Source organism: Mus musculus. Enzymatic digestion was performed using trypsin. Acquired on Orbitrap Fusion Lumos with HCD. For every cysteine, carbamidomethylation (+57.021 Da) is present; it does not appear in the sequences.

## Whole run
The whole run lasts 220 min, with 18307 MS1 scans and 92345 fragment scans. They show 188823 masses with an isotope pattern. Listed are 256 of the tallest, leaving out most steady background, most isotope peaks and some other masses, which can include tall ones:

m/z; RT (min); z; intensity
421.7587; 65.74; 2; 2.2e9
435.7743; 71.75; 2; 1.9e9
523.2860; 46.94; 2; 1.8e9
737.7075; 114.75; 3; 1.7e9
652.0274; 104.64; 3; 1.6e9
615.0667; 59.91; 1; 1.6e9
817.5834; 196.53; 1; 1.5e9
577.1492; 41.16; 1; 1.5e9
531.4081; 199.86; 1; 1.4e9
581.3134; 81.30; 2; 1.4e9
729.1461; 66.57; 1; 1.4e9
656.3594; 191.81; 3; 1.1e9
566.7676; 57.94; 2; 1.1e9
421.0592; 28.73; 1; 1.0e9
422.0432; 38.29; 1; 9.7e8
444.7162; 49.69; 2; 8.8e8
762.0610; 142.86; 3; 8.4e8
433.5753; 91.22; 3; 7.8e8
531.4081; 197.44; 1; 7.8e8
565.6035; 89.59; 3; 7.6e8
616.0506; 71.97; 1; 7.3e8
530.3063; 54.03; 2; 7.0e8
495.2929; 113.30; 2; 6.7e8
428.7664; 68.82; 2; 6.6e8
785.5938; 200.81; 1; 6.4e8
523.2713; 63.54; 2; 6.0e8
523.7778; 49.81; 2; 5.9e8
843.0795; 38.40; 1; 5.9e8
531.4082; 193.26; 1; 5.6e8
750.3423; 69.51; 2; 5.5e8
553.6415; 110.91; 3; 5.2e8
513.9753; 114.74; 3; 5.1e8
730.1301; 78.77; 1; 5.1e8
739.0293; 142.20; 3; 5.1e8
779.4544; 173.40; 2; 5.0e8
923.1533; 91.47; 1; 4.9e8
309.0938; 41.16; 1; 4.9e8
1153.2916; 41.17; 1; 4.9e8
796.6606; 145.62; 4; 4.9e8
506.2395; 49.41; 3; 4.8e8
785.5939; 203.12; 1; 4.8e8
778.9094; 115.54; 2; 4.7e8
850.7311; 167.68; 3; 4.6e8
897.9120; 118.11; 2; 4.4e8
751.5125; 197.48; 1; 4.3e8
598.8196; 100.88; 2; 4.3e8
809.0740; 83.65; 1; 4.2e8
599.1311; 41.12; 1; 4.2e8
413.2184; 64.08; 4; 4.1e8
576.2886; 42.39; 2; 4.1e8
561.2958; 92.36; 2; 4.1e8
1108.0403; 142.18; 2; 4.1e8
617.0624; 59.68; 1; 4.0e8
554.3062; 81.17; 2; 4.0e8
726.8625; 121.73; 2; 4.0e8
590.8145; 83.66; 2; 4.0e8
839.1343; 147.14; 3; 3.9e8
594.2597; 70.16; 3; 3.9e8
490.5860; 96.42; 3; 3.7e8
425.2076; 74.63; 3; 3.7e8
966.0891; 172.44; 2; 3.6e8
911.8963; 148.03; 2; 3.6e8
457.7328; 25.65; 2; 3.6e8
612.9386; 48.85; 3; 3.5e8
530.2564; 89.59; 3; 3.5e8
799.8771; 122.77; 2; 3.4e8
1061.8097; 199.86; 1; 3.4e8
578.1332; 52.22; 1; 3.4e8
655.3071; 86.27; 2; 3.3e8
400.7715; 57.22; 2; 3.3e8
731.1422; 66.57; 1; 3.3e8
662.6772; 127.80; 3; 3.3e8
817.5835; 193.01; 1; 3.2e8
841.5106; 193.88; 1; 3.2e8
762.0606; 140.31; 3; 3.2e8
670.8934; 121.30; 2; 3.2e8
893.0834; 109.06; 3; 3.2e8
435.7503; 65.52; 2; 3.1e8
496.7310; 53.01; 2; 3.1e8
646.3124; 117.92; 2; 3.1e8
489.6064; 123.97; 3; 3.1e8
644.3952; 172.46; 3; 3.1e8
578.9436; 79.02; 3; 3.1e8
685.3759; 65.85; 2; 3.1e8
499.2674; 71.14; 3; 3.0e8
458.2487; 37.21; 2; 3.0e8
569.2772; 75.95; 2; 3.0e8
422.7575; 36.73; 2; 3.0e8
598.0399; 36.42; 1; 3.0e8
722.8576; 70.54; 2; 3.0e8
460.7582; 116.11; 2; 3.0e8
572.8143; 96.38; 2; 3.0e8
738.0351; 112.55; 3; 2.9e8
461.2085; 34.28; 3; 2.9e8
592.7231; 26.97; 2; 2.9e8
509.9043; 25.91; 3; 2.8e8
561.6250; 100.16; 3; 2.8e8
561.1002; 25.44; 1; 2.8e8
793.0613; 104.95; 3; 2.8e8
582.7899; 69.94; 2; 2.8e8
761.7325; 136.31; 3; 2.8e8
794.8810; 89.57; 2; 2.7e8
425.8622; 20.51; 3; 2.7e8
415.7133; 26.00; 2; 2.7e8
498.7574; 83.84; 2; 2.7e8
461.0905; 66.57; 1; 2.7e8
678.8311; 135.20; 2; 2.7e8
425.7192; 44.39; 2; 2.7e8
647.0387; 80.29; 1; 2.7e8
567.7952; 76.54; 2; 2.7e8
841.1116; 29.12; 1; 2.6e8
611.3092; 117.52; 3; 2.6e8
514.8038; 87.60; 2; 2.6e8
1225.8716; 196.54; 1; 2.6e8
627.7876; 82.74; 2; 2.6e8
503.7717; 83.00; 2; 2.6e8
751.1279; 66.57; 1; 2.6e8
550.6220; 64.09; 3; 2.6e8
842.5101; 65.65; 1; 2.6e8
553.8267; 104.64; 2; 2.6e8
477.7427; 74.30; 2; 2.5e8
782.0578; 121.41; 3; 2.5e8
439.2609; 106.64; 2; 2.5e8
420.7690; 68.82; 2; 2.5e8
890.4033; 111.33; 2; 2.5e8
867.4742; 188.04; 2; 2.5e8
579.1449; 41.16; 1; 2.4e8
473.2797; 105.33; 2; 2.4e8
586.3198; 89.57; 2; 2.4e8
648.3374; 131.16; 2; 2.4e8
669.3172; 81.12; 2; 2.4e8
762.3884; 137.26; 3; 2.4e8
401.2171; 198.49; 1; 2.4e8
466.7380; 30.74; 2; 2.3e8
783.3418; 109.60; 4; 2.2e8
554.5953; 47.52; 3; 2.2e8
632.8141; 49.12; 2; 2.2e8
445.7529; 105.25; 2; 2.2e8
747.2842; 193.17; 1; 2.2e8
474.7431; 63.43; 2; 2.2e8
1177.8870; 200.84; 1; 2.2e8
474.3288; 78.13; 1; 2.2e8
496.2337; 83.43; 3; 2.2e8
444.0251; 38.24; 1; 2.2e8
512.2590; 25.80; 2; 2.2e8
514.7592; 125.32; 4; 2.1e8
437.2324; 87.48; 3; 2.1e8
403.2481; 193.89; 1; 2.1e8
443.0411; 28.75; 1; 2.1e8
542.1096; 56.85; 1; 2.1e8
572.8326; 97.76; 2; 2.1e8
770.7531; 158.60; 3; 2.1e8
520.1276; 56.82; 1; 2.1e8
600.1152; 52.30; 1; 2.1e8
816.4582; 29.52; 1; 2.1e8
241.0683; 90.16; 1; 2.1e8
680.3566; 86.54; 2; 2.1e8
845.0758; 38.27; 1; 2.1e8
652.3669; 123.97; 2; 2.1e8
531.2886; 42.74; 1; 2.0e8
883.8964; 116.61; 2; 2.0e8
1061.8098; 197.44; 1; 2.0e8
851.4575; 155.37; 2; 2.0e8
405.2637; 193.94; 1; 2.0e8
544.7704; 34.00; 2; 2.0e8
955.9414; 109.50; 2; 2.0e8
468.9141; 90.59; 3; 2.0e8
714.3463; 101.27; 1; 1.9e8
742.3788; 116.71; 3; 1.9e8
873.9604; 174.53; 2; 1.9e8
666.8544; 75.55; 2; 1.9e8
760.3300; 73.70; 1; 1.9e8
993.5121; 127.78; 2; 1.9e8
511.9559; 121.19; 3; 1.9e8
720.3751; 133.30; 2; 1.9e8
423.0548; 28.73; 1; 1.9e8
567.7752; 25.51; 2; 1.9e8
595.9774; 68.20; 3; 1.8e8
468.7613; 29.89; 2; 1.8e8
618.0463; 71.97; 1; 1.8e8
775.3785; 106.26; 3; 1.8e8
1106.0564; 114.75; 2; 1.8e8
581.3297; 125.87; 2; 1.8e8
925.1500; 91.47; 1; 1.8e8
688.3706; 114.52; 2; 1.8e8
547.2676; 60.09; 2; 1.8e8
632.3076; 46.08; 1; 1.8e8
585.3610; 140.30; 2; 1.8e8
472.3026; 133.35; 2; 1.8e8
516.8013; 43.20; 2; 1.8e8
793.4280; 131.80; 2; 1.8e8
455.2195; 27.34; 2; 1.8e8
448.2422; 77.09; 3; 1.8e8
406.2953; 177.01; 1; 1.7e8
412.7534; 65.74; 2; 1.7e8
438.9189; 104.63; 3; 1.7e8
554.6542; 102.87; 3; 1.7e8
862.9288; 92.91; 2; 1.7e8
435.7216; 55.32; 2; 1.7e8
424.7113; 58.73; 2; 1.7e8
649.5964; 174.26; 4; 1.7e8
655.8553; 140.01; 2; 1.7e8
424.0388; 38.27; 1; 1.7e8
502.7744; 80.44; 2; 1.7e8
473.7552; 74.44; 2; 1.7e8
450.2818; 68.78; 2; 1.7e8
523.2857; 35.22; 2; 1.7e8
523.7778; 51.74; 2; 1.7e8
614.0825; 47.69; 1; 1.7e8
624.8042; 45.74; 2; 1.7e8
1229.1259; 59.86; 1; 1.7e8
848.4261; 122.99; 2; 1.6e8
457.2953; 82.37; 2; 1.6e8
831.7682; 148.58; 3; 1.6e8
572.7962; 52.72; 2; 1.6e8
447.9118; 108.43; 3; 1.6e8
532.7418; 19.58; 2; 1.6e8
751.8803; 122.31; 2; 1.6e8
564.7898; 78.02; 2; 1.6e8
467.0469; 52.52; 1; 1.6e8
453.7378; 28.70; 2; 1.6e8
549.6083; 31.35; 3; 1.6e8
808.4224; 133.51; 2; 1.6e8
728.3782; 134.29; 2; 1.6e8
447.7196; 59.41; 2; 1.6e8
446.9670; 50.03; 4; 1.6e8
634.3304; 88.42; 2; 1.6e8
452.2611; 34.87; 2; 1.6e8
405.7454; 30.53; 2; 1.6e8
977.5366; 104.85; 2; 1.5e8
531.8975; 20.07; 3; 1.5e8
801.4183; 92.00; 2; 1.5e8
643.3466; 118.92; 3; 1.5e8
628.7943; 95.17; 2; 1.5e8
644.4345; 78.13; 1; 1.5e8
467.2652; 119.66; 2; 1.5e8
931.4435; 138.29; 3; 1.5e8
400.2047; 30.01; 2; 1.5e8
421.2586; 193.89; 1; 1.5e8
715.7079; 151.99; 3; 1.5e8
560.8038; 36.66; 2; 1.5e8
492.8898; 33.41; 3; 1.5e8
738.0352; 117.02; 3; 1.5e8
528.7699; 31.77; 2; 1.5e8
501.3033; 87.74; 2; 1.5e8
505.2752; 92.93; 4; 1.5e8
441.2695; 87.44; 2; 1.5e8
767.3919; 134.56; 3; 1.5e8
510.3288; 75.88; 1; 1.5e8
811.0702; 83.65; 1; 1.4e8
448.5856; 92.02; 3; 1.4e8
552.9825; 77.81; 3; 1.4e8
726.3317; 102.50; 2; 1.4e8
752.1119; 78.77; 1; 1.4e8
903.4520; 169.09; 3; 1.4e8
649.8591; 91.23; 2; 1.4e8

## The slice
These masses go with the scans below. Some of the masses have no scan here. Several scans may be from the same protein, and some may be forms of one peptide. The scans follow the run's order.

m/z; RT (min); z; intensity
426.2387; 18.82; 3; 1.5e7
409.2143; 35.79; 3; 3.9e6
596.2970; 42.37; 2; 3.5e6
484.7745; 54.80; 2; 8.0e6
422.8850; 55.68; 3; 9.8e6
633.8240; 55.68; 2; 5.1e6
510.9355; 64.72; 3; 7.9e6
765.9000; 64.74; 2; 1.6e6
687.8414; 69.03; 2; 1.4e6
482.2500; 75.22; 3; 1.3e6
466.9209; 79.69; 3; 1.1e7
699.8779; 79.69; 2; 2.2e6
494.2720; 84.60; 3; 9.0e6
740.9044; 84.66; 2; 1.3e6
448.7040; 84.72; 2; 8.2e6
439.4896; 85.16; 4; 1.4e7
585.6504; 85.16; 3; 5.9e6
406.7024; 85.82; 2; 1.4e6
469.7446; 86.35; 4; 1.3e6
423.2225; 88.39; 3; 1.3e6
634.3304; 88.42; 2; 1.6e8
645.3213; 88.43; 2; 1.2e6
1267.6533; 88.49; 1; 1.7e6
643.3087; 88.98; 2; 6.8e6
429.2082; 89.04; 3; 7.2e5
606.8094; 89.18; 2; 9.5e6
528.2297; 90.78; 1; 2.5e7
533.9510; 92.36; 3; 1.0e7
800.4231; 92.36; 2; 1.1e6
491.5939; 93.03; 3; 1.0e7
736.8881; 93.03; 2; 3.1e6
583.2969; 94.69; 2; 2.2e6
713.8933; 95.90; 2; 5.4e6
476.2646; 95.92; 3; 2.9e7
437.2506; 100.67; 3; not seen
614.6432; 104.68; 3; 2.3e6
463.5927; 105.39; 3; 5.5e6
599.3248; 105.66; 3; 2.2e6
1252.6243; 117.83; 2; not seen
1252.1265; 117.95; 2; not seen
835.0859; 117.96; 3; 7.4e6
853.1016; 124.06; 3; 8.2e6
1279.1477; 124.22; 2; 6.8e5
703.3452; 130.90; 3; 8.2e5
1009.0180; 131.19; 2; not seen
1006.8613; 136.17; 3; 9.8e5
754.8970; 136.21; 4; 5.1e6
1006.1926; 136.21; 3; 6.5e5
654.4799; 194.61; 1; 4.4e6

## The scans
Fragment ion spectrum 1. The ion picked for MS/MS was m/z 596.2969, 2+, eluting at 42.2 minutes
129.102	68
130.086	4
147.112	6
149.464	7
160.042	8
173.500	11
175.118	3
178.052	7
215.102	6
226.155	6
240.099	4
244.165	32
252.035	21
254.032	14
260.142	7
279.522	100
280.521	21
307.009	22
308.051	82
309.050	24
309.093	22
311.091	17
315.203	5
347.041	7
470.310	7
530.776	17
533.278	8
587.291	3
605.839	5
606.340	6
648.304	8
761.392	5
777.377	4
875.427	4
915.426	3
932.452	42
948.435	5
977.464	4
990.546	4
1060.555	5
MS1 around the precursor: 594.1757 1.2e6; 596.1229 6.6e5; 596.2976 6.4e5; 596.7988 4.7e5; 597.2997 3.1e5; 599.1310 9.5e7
Annotated peaks: y1 147.112, y2 244.165, y3 315.203, y5 533.278, y6 648.304, y7 761.392, y8 875.427, y9 932.452, y10 1060.555, y10 2+ 530.776, b2 260.142, b9 948.435, y1-H2O 129.102, y1-NH3 130.086, y2-H2O 226.155, y9-NH3 915.426, precursor-H2O 2+ 587.291
Candidate peptides:
- MKGNLDMSAPK (prob. 99%)

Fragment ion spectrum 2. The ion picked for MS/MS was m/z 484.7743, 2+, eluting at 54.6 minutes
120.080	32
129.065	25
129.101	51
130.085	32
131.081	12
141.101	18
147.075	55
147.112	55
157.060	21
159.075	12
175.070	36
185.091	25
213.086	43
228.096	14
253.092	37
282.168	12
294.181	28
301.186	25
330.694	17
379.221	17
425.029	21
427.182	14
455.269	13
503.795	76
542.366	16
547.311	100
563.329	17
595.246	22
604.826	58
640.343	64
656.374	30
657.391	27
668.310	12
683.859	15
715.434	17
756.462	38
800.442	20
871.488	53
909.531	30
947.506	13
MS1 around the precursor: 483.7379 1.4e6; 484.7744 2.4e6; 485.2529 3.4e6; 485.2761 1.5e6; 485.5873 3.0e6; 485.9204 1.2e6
Annotated peaks: y1 147.112, y3 301.186, y5 542.366, y6 657.391, y7 756.462, y8 871.488, b2 213.086, b4 427.182, y1-H2O 129.101, y1-NH3 130.085, a2 185.091
Candidate peptides:
- PDVDIKGPK (prob. 99%)

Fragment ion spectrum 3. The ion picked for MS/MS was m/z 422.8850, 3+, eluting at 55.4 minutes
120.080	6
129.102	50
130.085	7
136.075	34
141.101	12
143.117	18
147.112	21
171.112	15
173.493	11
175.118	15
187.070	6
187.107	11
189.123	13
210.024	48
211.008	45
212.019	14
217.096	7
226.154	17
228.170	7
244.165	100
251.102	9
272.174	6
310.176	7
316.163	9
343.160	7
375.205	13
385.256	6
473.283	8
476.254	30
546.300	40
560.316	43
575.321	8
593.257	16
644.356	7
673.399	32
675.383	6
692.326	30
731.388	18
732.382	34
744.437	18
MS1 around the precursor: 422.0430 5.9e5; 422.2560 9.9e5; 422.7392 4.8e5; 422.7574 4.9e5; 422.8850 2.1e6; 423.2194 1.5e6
Annotated peaks: y1 147.112, y2 244.165, y3 375.205, y4 476.254, y5 575.321, b2 228.170, b6 692.326, y1-H2O 129.102, y1-NH3 130.085, y2-H2O 226.154, immonium Y 136.075
Candidate peptides:
- VKGEYDVTMPK (prob. 99%)

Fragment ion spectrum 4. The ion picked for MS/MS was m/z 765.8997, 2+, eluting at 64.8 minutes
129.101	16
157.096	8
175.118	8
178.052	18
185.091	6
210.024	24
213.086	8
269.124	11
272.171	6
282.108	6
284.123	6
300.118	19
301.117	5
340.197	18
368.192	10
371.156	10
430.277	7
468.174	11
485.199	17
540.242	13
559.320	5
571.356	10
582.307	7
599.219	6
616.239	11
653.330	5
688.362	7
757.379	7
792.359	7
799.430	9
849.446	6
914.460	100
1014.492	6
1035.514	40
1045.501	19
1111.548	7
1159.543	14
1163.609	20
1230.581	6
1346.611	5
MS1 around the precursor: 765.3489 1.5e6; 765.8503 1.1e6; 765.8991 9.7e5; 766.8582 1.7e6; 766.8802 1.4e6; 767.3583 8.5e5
Annotated peaks: y1 175.118, y2 272.171, y5 571.356, y7 849.446, y9 1035.514, y10 1163.609, y10 2+ 582.307, b3 269.124, b4 368.192, a4 340.197, precursor-NH3 2+ 757.379
Candidate peptides:
- GPNVKGEYDVTVPR (prob. 99%)
Probable co-eluting peptide: SPDANMPEEEGVVR/2 at m/z 765.35, with b2 185.091, b3 300.118, b4 371.156, y4 430.277, b5 485.199, y5 559.320, b6 616.239, y6 688.362, y8 914.460, y9 1045.501, y10 1159.543, y11 1230.581

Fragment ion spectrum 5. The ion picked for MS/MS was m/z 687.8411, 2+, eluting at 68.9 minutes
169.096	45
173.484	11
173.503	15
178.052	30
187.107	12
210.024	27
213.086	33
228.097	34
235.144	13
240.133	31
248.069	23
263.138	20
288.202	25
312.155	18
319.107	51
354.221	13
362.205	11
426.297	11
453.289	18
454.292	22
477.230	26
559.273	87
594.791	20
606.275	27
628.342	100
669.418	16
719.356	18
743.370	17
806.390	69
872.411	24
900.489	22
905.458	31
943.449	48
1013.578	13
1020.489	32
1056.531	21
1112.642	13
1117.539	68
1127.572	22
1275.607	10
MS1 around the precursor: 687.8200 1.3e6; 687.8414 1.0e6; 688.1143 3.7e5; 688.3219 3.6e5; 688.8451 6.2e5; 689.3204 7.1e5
Annotated peaks: y5 477.230, y6 606.275, y7 719.356, y8 806.390, y9 905.458, y10 1020.489, y11 1117.539, y11 2+ 559.273, y12 2+ 594.791, y13 1275.607, b2 187.107, b2-H2O 169.096, b3-H2O 240.133, int PD 213.086, int PDV 312.155
Candidate peptides:
- VSAPDVSIEGSEGK (prob. 99%)

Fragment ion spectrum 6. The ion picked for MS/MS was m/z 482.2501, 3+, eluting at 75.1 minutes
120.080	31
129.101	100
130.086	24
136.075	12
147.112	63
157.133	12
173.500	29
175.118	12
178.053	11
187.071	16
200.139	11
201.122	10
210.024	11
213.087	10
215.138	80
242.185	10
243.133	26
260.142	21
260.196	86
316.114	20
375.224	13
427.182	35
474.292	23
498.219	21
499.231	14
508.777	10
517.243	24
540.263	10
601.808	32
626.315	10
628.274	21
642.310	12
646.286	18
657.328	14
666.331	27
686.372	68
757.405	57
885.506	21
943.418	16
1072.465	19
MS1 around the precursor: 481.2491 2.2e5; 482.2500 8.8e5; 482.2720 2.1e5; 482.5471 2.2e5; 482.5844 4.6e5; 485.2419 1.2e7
Annotated peaks: y1 147.112, y2 260.196, y3 375.224, y4 474.292, y6 686.372, y7 757.405, y8 885.506, y9 2+ 508.777, y11 2+ 601.808, y12 2+ 666.331, b2 243.133, y1-H2O 129.101, y1-NH3 130.086, y2-H2O 242.185, y12-H2O 2+ 657.328, a2 215.138, int EG 187.071, int KA 200.139, int PD 213.087, int MK 260.142, int EGE 316.114, int PDVD 427.182, int PDVDI 540.263
Candidate peptides:
- IEGEMKAPDVDIK (prob. 99%)

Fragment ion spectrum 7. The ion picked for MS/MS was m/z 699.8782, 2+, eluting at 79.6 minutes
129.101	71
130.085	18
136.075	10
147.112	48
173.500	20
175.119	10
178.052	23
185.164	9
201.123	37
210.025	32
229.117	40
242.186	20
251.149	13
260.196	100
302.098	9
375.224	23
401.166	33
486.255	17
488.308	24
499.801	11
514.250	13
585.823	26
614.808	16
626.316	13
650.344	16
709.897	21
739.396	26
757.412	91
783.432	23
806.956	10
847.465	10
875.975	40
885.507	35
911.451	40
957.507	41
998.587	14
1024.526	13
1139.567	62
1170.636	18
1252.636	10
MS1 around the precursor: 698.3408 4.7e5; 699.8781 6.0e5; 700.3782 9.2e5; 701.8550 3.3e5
Annotated peaks: y1 147.112, y2 260.196, y3 375.224, y4 488.308, y7 757.412, y8 885.507, y9 998.587, y9 2+ 499.801, y11 1170.636, y11 2+ 585.823, y12 2+ 650.344, b2 229.117, b4 401.166, b5 514.250, b9 911.451, b10 1024.526, b11 1139.567, b12 1252.636, y1-H2O 129.101, y1-NH3 130.085, y2-H2O 242.186, y7-H2O 739.396, a2 201.123, a5 486.255, int EGD 302.098
Candidate peptides:
- VEGDLKGPDIDIK (prob. 99%)

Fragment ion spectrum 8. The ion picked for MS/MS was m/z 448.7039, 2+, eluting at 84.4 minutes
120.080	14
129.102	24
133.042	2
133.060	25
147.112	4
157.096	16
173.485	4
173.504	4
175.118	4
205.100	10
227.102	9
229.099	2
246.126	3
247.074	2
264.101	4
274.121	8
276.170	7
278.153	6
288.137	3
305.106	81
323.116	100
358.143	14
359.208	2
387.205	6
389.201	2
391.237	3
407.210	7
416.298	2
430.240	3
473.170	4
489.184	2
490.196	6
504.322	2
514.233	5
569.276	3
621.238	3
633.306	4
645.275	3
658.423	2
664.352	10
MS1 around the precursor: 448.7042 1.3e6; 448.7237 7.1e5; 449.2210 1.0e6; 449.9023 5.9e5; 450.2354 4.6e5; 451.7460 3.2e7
Annotated peaks: y1 133.060, y2 264.101, y4 490.196, y5 621.238, b2 276.170, b3 407.210, b5 633.306, y2-NH3 247.074, y4-NH3 473.170, b3-H2O 389.201, immonium F 120.080
Candidate peptides:
- FKMPEMN (prob. 95%)

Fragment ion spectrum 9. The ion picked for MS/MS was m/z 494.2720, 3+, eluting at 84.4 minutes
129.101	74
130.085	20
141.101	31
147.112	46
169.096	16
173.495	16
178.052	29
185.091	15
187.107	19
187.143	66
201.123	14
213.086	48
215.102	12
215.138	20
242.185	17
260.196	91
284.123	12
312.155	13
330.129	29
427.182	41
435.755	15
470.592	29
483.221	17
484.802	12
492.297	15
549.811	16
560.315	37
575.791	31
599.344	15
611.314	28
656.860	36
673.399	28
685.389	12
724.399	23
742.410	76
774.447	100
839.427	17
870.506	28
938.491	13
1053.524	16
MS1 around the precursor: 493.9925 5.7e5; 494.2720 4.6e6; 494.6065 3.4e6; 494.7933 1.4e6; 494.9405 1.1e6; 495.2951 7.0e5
Annotated peaks: y1 147.112, y2 260.196, y6 685.389, y7 742.410, y8 870.506, y8 2+ 435.755, y9 2+ 492.297, y10 2+ 549.811, y11 2+ 599.344, y12 2+ 656.860, y13 3+ 470.592, b2 169.096, b3 284.123, y1-H2O 129.101, y1-NH3 130.085, y2-H2O 242.185, y7-H2O 724.399, a2 141.101, int PD-CO 185.091, int DV-CO 187.107, int PD 213.086, int DV 215.102, int PDV 312.155, int DVD 330.129, int PDVD 427.182
Candidate peptides:
- APDVDIKGPNVDIK (prob. 99%)

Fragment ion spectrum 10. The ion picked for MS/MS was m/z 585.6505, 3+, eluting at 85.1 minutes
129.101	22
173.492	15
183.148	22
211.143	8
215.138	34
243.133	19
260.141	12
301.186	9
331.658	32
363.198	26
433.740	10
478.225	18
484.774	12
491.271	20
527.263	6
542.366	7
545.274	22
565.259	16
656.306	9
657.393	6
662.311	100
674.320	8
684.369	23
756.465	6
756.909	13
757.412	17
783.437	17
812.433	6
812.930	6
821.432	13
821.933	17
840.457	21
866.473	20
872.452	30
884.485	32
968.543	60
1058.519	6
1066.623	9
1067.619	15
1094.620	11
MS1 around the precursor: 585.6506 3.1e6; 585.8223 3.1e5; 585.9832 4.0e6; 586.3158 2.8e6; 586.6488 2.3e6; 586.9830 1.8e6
Compared with scan 2, this peptide measures about 786.40 Da heavier. Shared peaks include that scan's y3, y5, y6 and y7.
Annotated peaks: y3 301.186, y5 542.366, y6 657.393, y7 756.465, y9 968.543, y9 2+ 484.774, y10 1067.619, y14 2+ 756.909, y15 2+ 821.432, b2 243.133, y1-H2O 129.101, y15-H2O 2+ 812.433, a2 215.138, y14 2+ M+1 757.412, y15-H2O 2+ M+1 812.930, y15 2+ M+1 821.933
Candidate peptides:
- IEGEMKVPDVDIKGPK (prob. 99%)
Probable co-eluting peptide: IGRIEDVTPIPSDSTR/3 at m/z 585.98, with y3 363.198, y4 478.225, y5 565.259, y6 662.311, b6 684.369, b7 783.437, y8 872.452, b8 884.485, b10 1094.620

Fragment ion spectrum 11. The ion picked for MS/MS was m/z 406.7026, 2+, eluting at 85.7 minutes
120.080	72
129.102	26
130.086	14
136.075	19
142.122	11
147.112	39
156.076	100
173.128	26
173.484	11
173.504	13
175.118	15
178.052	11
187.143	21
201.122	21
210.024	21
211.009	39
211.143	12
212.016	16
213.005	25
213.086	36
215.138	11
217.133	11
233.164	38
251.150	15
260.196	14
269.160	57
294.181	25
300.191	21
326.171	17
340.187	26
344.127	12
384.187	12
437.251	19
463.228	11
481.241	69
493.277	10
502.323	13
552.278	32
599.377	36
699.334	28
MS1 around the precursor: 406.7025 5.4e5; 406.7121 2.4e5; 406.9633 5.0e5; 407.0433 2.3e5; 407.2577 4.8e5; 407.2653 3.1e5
Annotated peaks: y1 156.076, y2 269.160, y3 384.187, y4 481.241, b2 201.122, y2-H2O 251.150, y4-H2O 463.228, a2 173.128, int PDL 326.171, int MPD 344.127
Candidate peptides:
- ISMPDLH (prob. 98%)

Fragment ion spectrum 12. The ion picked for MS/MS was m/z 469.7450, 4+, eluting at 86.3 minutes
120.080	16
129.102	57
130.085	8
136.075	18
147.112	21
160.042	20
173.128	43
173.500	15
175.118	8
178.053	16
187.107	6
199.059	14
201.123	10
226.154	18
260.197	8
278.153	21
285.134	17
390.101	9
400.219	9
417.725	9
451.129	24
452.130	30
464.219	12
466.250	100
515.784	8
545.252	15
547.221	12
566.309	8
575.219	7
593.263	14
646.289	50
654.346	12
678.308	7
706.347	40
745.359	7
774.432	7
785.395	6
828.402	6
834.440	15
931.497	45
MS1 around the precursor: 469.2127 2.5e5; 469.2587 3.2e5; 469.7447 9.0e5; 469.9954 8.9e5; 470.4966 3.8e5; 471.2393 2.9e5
Annotated peaks: y1 147.112, y2 278.153, y4 464.219, y5 593.263, y6 706.347, y7 834.440, y7 2+ 417.725, y8 931.497, y8 2+ 466.250, y9 2+ 515.784, y10 2+ 566.309, b4 400.219, b6 646.289, b7 745.359, y1-H2O 129.102, y1-NH3 130.085, b8-H2O 828.402, int VT-CO 173.128, int VT 201.123, int PK 226.154, int PKIEGE 654.346
Candidate peptides:
- VKGDMDVTVPKIEGEMK (prob. 99%)

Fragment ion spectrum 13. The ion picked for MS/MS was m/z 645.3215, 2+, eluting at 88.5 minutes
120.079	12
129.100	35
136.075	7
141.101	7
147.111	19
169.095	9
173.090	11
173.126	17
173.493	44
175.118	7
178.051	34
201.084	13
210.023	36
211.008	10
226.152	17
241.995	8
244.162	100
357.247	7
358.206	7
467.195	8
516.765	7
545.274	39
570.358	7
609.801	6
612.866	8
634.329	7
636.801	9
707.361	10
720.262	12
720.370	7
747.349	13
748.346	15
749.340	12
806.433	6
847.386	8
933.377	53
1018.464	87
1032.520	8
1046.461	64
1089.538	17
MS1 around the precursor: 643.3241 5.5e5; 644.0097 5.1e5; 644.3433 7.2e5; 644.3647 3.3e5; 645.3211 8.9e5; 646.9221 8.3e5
Annotated peaks: y1 147.111, y2 244.162, y3 357.247, y5 570.358, y6 707.361, y7 806.433, y9 1032.520, y9 2+ 516.765, y10 1089.538, y10 2+ 545.274, y11 2+ 609.801, b2 201.084, b7 720.262, b9 933.377, b10 1046.461, y1-H2O 129.100, y2-H2O 226.152, a2 173.090, a10 1018.464, precursor-NH3 2+ 636.801
Candidate peptides:
- AEGPEVDVNLPK with a sodium ion in place of a proton (+21.982 Da); the site is not settled (prob. 90%)

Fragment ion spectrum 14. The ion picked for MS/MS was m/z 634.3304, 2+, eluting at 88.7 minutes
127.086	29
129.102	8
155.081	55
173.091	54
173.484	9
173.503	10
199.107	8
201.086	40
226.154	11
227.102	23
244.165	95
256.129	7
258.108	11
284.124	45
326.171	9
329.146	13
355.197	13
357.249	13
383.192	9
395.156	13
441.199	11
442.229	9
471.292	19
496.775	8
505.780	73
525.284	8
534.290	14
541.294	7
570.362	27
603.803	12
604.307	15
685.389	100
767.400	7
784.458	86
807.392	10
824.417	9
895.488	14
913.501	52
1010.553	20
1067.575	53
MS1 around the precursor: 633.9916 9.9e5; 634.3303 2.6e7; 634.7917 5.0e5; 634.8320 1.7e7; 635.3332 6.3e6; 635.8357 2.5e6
Compared with scan 13, this peptide measures about 21.98 Da lighter. The peaks in common include scan 13's b2, y2, y3 and y5. Shifted by that mass, divided by the ion's charge: that scan's y6 to 685.389, y7 to 784.458, y9 to 1010.553, y9 2+ to 505.780, y10 to 1067.575.
Annotated peaks: y2 244.165, y3 357.249, y4 471.292, y5 570.362, y6 685.389, y7 784.458, y8 913.501, y9 1010.553, y9 2+ 505.780, y10 1067.575, y10 2+ 534.290, b2 201.086, b3 258.108, y1-H2O 129.102, y2-H2O 226.154, y8-H2O 895.488, y9-H2O 2+ 496.775, y10-H2O 2+ 525.284, a2 173.091, int GP-CO 127.086, int GP 155.081, int PE-CO 199.107, int PE 227.102, int EGP 284.124, int PEV 326.171, int DVN 329.146, int GPEV 383.192, int PEVD 441.199, int DVNL 442.229
Candidate peptides:
- AEGPEVDVNLPK (prob. 99%)

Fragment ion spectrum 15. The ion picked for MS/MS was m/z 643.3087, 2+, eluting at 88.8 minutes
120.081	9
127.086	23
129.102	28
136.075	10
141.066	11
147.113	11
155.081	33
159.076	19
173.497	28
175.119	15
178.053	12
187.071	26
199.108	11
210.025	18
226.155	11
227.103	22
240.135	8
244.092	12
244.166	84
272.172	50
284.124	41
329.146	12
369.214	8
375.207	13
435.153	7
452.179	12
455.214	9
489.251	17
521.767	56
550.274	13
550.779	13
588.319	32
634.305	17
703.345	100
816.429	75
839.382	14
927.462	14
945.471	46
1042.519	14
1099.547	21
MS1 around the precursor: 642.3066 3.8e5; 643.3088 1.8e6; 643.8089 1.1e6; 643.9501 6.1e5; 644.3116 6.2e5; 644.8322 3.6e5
Annotated peaks: y1 147.113, y2 244.166, y3 375.207, y4 489.251, y5 588.319, y6 703.345, y7 816.429, y8 945.471, y9 1042.519, y9 2+ 521.767, y10 1099.547, y10 2+ 550.274, b2 187.071, b3 244.092, y1-H2O 129.102, y2-H2O 226.155, y8-H2O 927.462, b5-H2O 452.179, a2 159.076, precursor-H2O 2+ 634.305, int GP-CO 127.086, int GP 155.081, int PE-CO 199.108, int PE 227.103, int EGP 284.124, int DVN 329.146, int PELD 455.214, y10 2+ M+1 550.779
Candidate peptides:
- GEGPELDVNMPK (prob. 99%)

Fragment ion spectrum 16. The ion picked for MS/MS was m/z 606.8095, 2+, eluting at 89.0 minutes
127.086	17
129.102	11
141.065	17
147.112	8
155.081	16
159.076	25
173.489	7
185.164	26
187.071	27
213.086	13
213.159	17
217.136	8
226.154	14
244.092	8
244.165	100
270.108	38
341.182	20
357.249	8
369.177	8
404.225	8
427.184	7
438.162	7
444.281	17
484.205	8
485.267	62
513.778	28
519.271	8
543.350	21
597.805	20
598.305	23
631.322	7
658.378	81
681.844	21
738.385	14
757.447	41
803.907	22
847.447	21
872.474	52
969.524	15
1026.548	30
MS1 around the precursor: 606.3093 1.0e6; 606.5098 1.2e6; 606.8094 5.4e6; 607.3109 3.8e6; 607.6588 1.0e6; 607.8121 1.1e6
Annotated peaks: y1 147.112, y2 244.165, y3 357.249, y4 444.281, y5 543.350, y6 658.378, y7 757.447, y8 872.474, y9 969.524, y9 2+ 485.267, y10 1026.548, y10 2+ 513.778, b2 187.071, b3 244.092, y1-H2O 129.102, y2-H2O 226.154, b5-H2O 438.162, a2 159.076, precursor-H2O 2+ 597.805, int GP-CO 127.086, int GP 155.081, int PD 213.086, int GPD 270.108, int GPDV 369.177, int PDVD 427.184, precursor-H2O 2+ M+1 598.305
Candidate peptides:
- GEGPDVDVSLPK (prob. 99%)

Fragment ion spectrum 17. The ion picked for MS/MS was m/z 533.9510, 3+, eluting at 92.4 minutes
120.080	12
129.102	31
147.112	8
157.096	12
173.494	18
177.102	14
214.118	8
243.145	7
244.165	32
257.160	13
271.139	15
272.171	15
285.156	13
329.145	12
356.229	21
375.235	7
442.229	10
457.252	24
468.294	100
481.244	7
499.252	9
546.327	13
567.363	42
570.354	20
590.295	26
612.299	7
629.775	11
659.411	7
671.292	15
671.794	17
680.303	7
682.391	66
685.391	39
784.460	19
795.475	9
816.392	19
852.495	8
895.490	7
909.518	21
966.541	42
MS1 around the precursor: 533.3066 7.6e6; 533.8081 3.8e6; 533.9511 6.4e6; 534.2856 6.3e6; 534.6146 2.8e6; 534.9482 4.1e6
Compared with scan 14, this peptide measures about 332.18 Da heavier. Shared peaks include that scan's y2, y5, y6 and y7. Shifted by that mass: scan 14's b3 to 590.295 (b6 here).
Annotated peaks: y1 147.112, y2 244.165, y5 570.354, y6 685.391, y7 784.460, y8 2+ 457.252, b6 590.295, b8 816.392, y1-H2O 129.102, y8-H2O 895.490, a2 177.102, int DVN 329.145, int DVNL 442.229, immonium F 120.080
Candidate peptides:
- GFKAEGPEVDVNLPK (prob. 99%)

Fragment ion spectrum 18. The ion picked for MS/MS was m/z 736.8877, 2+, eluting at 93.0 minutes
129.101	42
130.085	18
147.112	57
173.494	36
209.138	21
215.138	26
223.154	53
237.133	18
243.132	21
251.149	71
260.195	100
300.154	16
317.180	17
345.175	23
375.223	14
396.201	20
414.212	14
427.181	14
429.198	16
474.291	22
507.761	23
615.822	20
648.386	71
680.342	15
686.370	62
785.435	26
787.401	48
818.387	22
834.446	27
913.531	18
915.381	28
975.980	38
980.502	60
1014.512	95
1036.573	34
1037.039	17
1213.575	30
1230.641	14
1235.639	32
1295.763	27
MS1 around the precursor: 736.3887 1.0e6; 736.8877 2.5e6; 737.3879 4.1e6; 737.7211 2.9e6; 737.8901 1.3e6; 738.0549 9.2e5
Against scan 10, this peptide measures about 282.17 Da lighter. The peaks in common include that scan's b2. Shifted by that mass: that scan's y5 to 260.195 (y2 here), y6 to 375.223 (y3 here), y7 to 474.291 (y4 here), y9 to 686.370 (y6 here), y10 to 785.435 (y7 here).
Annotated peaks: y1 147.112, y2 260.195, y3 375.223, y4 474.291, y6 686.370, y7 785.435, y8 913.531, y11 1230.641, y11 2+ 615.822, y12 2+ 680.342, b2 243.132, b3 300.154, b4 429.198, b7 787.401, b11 1213.575, y1-H2O 129.101, y1-NH3 130.085, a2 215.138, int PDVD 427.181
Candidate peptides:
- IEGEMKVPDVDIK (prob. 99%)

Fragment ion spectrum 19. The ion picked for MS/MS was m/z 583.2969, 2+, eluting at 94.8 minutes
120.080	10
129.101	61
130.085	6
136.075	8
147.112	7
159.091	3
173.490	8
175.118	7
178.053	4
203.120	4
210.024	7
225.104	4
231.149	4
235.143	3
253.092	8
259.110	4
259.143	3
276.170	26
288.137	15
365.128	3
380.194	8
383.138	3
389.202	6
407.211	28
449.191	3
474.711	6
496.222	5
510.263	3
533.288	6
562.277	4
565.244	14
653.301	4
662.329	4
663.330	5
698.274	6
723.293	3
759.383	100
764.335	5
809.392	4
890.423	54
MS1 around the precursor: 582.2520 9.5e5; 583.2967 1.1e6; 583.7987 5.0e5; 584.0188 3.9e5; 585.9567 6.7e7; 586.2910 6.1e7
Against scan 8, this peptide measures about 269.19 Da heavier. Recurring here: that scan's b2 and b3. Moved by the same mass: scan 8's y2 to 533.288 (y4 here), y4 to 759.383 (y6 here), y5 to 890.423 (y7 here).
Annotated peaks: y1 175.118, y4 533.288, y5 662.329, y6 759.383, y6 2+ 380.194, y7 890.423, b2 276.170, b3 407.211, b2-NH3 259.143, b3-H2O 389.202, immonium F 120.080
Candidate peptides:
- FKMPEMNIR (prob. 99%)

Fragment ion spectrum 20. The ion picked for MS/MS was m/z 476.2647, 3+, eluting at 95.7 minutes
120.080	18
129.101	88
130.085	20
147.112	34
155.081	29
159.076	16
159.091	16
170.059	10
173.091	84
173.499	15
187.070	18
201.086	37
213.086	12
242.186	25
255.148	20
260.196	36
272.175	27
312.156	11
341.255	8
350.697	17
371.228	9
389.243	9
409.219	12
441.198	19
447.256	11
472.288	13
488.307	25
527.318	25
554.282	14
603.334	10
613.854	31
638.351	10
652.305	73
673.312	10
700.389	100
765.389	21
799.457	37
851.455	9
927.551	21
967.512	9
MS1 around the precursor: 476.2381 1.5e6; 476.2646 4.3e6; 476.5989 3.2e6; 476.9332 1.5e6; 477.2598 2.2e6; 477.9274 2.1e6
Annotated peaks: y1 147.112, y2 260.196, y3 389.243, y4 488.307, y5 603.334, y6 700.389, y6 2+ 350.697, y7 799.457, y8 927.551, y11 2+ 613.854, b2 201.086, y1-H2O 129.101, y1-NH3 130.085, y2-H2O 242.186, y3-H2O 371.228, a2 173.091, int EG-CO 159.076, int EG 187.070, int PD 213.086, int VPD 312.156, int IKV 341.255, int PDVE 441.198, int PDVEL 554.282
Candidate peptides:
- AEGEIKVPDVELK (prob. 99%)

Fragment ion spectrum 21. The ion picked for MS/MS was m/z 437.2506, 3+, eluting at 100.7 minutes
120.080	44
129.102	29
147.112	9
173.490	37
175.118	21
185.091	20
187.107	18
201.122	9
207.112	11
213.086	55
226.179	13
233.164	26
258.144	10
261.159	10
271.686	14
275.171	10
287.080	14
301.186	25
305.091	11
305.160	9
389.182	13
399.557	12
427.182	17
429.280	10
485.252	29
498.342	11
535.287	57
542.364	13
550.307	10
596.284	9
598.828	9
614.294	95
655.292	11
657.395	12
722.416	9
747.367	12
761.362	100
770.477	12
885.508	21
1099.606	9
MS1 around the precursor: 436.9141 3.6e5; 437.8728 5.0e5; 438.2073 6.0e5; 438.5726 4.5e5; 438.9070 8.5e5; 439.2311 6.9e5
Annotated peaks: y1 147.112, y3 301.186, y4 429.280, y5 542.364, y5 2+ 271.686, y6 657.395, y7 770.477, y8 885.508, y10 1099.606, y10 2+ 550.307, y11 2+ 598.828, y11 3+ 399.557, y1-H2O 129.102
Candidate peptides:
- LPDVDLDLKGPK (prob. 99%)

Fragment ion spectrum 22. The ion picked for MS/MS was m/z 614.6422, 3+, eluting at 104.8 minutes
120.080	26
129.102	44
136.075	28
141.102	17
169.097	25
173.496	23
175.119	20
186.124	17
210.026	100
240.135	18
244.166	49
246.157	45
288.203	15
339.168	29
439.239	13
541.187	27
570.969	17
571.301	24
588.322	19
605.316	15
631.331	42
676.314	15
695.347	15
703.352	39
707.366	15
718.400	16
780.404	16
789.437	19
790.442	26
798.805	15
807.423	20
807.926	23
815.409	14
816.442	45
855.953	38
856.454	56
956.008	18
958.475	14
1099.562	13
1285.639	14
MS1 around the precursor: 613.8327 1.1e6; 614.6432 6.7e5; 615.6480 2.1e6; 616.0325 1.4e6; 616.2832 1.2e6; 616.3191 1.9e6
Relative to scan 15, this peptide measures about 556.30 Da heavier. Shared peaks include that scan's y2, y5, y6, y7 and y10.
Annotated peaks: y2 244.166, y5 588.322, y6 703.352, y7 816.442, y10 1099.562, y12 1285.639, y13 2+ 707.366, y15 2+ 807.423, y16 2+ 855.953, y16 3+ 570.969, y5-NH3 571.301, y15 2+ M+1 807.926, y16 2+ M+1 856.454
Candidate peptides:
- MPSLKGEGPELDVNMPK (prob. 99%)

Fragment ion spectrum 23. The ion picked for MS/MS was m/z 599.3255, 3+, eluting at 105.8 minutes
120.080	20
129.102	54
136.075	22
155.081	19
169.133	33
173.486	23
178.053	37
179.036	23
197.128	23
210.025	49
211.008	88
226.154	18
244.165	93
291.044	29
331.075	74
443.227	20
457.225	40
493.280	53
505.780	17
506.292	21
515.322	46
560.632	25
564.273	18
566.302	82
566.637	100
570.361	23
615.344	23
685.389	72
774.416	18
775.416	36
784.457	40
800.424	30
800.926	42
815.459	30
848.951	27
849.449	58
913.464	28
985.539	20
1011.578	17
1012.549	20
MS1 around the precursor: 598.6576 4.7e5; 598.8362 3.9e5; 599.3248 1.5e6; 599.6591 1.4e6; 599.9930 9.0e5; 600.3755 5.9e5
Compared with scan 17, the neutral mass is about 196.12 Da heavier. Shared peaks include that scan's y2, y5, y6 and y7.
Annotated peaks: y2 244.165, y5 570.361, y6 685.389, y7 784.457, y9 2+ 505.780, y15 2+ 800.424, y16 2+ 848.951, y16 3+ 566.302, b2 197.128, y1-H2O 129.102, a2 169.133, a3 226.154, immonium F 120.080, y16 3+ M+1 566.637, y15 2+ M+1 800.926
Candidate peptides:
- VPGFKAEGPEVDVNLPK (prob. 90%)

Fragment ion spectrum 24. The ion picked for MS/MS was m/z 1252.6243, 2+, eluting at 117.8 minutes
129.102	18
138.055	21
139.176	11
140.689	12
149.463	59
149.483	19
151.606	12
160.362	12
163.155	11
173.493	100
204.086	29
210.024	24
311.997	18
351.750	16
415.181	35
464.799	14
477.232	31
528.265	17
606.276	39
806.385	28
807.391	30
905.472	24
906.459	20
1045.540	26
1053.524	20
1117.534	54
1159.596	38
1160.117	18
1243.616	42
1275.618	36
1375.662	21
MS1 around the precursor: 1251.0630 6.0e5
Annotated peaks: y5 477.232, y6 606.276, y8 806.385, y9 905.472, y11 1117.534, y13 1275.618, b4 415.181, b5 528.265, y1-H2O 129.102, precursor-NH3 2+ 1243.616, y8 M+1 807.391
Candidate peptides:
- ADLDISGTKVEVSAPDVSIEGSEGK picked at isotope +1 (prob. 90%)

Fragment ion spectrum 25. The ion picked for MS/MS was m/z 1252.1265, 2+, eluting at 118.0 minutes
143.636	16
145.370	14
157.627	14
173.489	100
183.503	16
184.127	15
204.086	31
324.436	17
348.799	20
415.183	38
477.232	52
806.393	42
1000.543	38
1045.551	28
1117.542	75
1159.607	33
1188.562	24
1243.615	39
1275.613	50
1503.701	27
Relative to scan 5, this peptide measures about 1128.57 Da heavier. Shared peaks include that scan's y5, y8, y11 and y13.
Annotated peaks: y5 477.232, y8 806.393, y11 1117.542, y13 1275.613, b4 415.183, b10 1000.543, precursor-NH3 2+ 1243.615
Candidate peptides:
- ADLDISGTKVEVSAPDVSIEGSEGK (prob. 90%)

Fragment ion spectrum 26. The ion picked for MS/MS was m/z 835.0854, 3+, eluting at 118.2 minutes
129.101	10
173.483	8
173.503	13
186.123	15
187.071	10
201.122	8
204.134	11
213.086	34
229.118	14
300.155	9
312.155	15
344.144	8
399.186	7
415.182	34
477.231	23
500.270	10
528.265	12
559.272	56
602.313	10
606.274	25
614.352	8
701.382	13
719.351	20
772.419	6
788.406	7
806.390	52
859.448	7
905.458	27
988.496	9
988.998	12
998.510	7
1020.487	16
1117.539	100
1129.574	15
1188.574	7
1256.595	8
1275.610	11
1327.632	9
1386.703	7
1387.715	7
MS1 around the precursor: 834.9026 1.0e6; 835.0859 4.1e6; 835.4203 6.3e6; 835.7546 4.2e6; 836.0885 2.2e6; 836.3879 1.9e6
The same neutral mass as scan 25, in a different charge state and at about the same time. Recurring here: scan 25's b4, y5, y8, y11 and y13.
Annotated peaks: y2 204.134, y5 477.231, y6 606.274, y7 719.351, y8 806.390, y9 905.458, y10 1020.487, y11 1117.539, y11 2+ 559.272, y12 1188.574, y13 1275.610, y20 2+ 988.496, b2 187.071, b3 300.155, b4 415.182, b5 528.265, b11 1129.574, b14 1386.703, y1-H2O 129.101, y2-H2O 186.123, a5 500.270, int IS 201.122, int PD 213.086, int DL 229.118, int PDV 312.155, int DLD 344.144, int PDVS 399.186, y20 2+ M+1 988.998, b14 M+1 1387.715
Candidate peptides:
- ADLDISGTKVEVSAPDVSIEGSEGK (prob. 99%)

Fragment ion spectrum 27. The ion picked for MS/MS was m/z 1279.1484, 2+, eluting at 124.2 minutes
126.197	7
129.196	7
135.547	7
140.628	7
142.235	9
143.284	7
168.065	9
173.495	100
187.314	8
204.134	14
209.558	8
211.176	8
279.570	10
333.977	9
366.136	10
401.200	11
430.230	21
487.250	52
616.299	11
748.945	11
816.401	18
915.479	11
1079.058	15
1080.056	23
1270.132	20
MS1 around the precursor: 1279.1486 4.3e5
Annotated peaks: y2 204.134, y4 430.230, y5 487.250, y6 616.299, y8 816.401, y9 915.479, y21 2+ 1079.058, b4 401.200, precursor-H2O 2+ 1270.132
Candidate peptides:
- ATIDVSGPKLDIETSDVSLEGPEGK (prob. 90%)

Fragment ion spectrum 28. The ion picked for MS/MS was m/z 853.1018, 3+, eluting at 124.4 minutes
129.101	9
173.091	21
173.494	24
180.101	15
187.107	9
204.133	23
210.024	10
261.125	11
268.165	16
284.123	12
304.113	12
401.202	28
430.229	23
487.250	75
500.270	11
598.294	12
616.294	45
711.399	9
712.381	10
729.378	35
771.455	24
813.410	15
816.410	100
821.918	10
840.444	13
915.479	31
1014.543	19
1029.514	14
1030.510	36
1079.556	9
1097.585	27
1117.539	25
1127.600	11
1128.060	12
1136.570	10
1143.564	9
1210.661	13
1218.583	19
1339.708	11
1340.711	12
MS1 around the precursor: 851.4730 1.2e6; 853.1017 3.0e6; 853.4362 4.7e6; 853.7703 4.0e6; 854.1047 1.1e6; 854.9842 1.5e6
The same neutral mass as scan 27, in a different charge state and at about the same time. Recurring here: scan 27's b4, y2, y4, y5, y6, y8 and y9.
Annotated peaks: y2 204.133, y4 430.229, y5 487.250, y6 616.294, y7 729.378, y8 816.410, y9 915.479, y10 1030.510, y11 1117.539, y12 1218.583, y20 2+ 1029.514, y22 2+ 1136.570, b2 173.091, b4 401.202, b5 500.270, b11 1097.585, b12 1210.661, b13 1339.708, b16 2+ 821.918, y1-H2O 129.101, y2-NH3 187.107, y22-NH3 2+ 1128.060, b3-H2O 268.165, b11-H2O 1079.556, b14-NH3 2+ 712.381, b16-NH3 2+ 813.410, int EGP 284.123, int TSD 304.113, b13 M+1 1340.711
Candidate peptides:
- ATIDVSGPKLDIETSDVSLEGPEGK (prob. 99%)

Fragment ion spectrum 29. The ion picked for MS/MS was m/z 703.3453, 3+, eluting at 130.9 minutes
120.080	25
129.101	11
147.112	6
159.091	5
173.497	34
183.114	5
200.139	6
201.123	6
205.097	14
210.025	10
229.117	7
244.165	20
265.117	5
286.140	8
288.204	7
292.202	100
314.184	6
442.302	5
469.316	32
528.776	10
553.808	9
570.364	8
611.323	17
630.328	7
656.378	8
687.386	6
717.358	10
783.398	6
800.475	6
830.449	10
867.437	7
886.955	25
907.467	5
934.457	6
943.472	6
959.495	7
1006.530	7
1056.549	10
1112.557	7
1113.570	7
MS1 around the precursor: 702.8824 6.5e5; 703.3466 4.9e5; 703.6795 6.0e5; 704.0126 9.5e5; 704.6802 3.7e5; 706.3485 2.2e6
Annotated peaks: y1 147.112, y2 244.165, y5 570.364, y7 830.449, y8 959.495, y9 1056.549, y9 2+ 528.776, y16 2+ 886.955, b2 205.097, y1-H2O 129.101, y17-H2O 2+ 943.472, int PGFKAE 630.328, immonium F 120.080
Candidate peptides:
- FGMPGFKAESPEMEVNLPK (prob. 90%)

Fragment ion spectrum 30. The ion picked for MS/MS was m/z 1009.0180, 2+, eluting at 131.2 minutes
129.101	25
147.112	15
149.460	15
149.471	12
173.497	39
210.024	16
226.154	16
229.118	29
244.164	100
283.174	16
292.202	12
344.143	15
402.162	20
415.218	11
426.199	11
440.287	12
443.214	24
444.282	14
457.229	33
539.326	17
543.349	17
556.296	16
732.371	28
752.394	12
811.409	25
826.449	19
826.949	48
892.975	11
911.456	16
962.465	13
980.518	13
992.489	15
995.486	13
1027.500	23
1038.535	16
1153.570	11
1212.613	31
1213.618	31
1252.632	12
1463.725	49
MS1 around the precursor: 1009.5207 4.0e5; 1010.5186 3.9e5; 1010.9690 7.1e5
Against scan 16, this peptide measures about 804.42 Da heavier. Recurring here: that scan's y1, y2, y4 and y5.
Annotated peaks: y1 147.112, y2 244.164, y4 444.282, y5 543.349, y12 1212.613, y16 2+ 826.449, y1-H2O 129.101, y2-H2O 226.154, int DVSL 415.218, int PTLK 440.287, y12 M+1 1213.618
Candidate peptides:
- FSMPTLKGEGPDVDVSLPK (prob. 90%)
Probable co-eluting peptide: LDIDVPNVDVQGPELHMK/2 at m/z 1010.02, with b2 229.118, b4 457.229, b5 556.296, y7 811.409, y9 1038.535, y10 1153.570, y11 1252.632, y13 1463.725

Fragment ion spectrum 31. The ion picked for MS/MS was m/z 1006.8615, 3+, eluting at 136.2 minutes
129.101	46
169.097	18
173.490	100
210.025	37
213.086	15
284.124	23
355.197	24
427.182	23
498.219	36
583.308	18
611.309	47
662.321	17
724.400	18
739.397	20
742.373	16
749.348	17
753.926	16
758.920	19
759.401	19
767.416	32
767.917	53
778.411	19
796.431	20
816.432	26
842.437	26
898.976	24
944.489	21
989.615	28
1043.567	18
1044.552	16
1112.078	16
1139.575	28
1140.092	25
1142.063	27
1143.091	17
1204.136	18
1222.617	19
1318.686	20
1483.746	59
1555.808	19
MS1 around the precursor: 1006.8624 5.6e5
Annotated peaks: y6 759.401, y7 816.432, y8 944.489, y9 1043.567, y13 1483.746, y13 2+ 742.373, y21 2+ 1139.575, b2 169.097, b3 284.124, b5 498.219, b6 611.309, b7 739.397, b8 796.431, b15 2+ 767.416, y1-H2O 129.101, b8-H2O 778.411, a6 583.308, int PDVD 427.182, b15 2+ M+1 767.917
Candidate peptides:
- APDVDIKGPNVDIKAPEVDVQGPEWSLK picked at isotope +2 (prob. 90%)

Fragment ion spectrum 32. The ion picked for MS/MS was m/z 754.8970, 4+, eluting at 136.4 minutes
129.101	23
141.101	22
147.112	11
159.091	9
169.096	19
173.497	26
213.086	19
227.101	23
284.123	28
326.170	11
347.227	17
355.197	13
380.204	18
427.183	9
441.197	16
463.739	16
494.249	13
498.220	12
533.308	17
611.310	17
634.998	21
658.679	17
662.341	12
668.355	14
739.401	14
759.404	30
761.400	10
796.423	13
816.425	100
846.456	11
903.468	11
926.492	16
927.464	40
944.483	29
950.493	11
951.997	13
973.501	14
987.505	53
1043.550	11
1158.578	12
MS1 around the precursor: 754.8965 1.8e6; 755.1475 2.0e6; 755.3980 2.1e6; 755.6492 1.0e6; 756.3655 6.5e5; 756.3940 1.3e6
Compared with scan 9, this peptide measures about 1535.76 Da heavier. Shared peaks include that scan's b2, b3 and y1.
Annotated peaks: y1 147.112, y3 347.227, y4 533.308, y5 662.341, y6 759.404, y6 2+ 380.204, y7 816.425, y8 944.483, y9 1043.550, y10 1158.578, b2 169.096, b3 284.123, b5 498.220, b6 611.310, b7 739.401, b8 796.423, b19 2+ 987.505, b19 3+ 658.679, y1-H2O 129.101, y8-NH3 927.464, y8-H2O 2+ 463.739, a2 141.101, int PD 213.086, int PE 227.101, int PEV 326.170, int PDVD 427.183, int PEVD 441.197, immonium W 159.091
Candidate peptides:
- APDVDIKGPNVDIKAPEVDVQGPEWSLK (prob. 99%)

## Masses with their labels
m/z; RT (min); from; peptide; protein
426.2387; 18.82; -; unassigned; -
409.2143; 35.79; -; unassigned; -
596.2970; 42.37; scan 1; MKGNLDMSAPK; Ahnak
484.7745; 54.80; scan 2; PDVDIKGPK; Ahnak
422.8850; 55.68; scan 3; VKGEYDVTMPK; Ahnak
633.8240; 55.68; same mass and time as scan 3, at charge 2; VKGEYDVTMPK; Ahnak
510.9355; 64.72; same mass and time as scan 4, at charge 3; GPNVKGEYDVTVPR; Ahnak
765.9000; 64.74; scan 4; GPNVKGEYDVTVPR; Ahnak
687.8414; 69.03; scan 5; VSAPDVSIEGSEGK; Ahnak
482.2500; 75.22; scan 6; IEGEMKAPDVDIK; Ahnak
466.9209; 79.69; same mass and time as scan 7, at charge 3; VEGDLKGPDIDIK; Ahnak
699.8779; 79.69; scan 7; VEGDLKGPDIDIK; Ahnak
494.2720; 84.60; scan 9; APDVDIKGPNVDIK; Ahnak
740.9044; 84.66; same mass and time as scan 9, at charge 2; APDVDIKGPNVDIK; Ahnak
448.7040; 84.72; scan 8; FKMPEMN; Ahnak
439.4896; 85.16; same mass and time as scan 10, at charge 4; IEGEMKVPDVDIKGPK; Ahnak
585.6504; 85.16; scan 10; IEGEMKVPDVDIKGPK; Ahnak
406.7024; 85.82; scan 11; ISMPDLH; Ahnak
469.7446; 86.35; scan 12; VKGDMDVTVPKIEGEMK; Ahnak
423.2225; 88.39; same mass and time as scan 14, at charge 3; AEGPEVDVNLPK; Ahnak
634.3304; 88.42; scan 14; AEGPEVDVNLPK; Ahnak
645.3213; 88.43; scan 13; AEGPEVDVNLPK + a sodium ion in place of a proton (+21.982 Da) (site open); Ahnak
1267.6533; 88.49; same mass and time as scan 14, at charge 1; AEGPEVDVNLPK; Ahnak
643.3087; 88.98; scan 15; GEGPELDVNMPK; Ahnak
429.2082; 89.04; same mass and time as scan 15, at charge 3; GEGPELDVNMPK; Ahnak
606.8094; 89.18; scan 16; GEGPDVDVSLPK; Ahnak
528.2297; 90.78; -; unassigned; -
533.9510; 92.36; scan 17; GFKAEGPEVDVNLPK; Ahnak
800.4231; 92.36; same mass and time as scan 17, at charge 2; GFKAEGPEVDVNLPK; Ahnak
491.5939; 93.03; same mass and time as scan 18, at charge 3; IEGEMKVPDVDIK; Ahnak
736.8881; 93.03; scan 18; IEGEMKVPDVDIK; Ahnak
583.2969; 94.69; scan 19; FKMPEMNIR; Ahnak
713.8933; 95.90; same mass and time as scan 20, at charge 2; AEGEIKVPDVELK; Ahnak
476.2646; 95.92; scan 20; AEGEIKVPDVELK; Ahnak
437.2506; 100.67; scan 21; LPDVDLDLKGPK; Ahnak
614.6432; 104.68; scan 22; MPSLKGEGPELDVNMPK; Ahnak
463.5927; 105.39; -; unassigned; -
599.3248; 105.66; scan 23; VPGFKAEGPEVDVNLPK; Ahnak
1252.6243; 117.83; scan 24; ADLDISGTKVEVSAPDVSIEGSEGK picked at isotope +1; Ahnak
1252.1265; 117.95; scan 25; ADLDISGTKVEVSAPDVSIEGSEGK; Ahnak
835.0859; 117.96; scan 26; ADLDISGTKVEVSAPDVSIEGSEGK; Ahnak
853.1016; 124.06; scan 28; ATIDVSGPKLDIETSDVSLEGPEGK; Ahnak
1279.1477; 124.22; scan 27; ATIDVSGPKLDIETSDVSLEGPEGK; Ahnak
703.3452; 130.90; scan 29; FGMPGFKAESPEMEVNLPK; Ahnak
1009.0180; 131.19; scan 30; FSMPTLKGEGPDVDVSLPK; Ahnak
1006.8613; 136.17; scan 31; APDVDIKGPNVDIKAPEVDVQGPEWSLK picked at isotope +2; Ahnak
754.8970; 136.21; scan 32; APDVDIKGPNVDIKAPEVDVQGPEWSLK; Ahnak
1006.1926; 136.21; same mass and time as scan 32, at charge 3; APDVDIKGPNVDIKAPEVDVQGPEWSLK; Ahnak
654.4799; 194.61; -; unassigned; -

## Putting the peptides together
- Scans 1, 2, 3, 4, 5, 6, 7, 8, 9, 10, 11, 12, 13, 14, 15, 16, 17, 18, 19, 20, 21, 22, 23, 24, 25, 26, 27, 28, 29, 30, 31 and 32: 27 peptides of AHNAK nucleoprotein (Ahnak, E9Q616). These scans cover residues 758-799, 805-813, 828-854, 884-902, 959-969, 1007-1023, 1068-1124, 1133-1176, 1208-1234, 1320-1326 and 1343-1355 of its 5656 residues.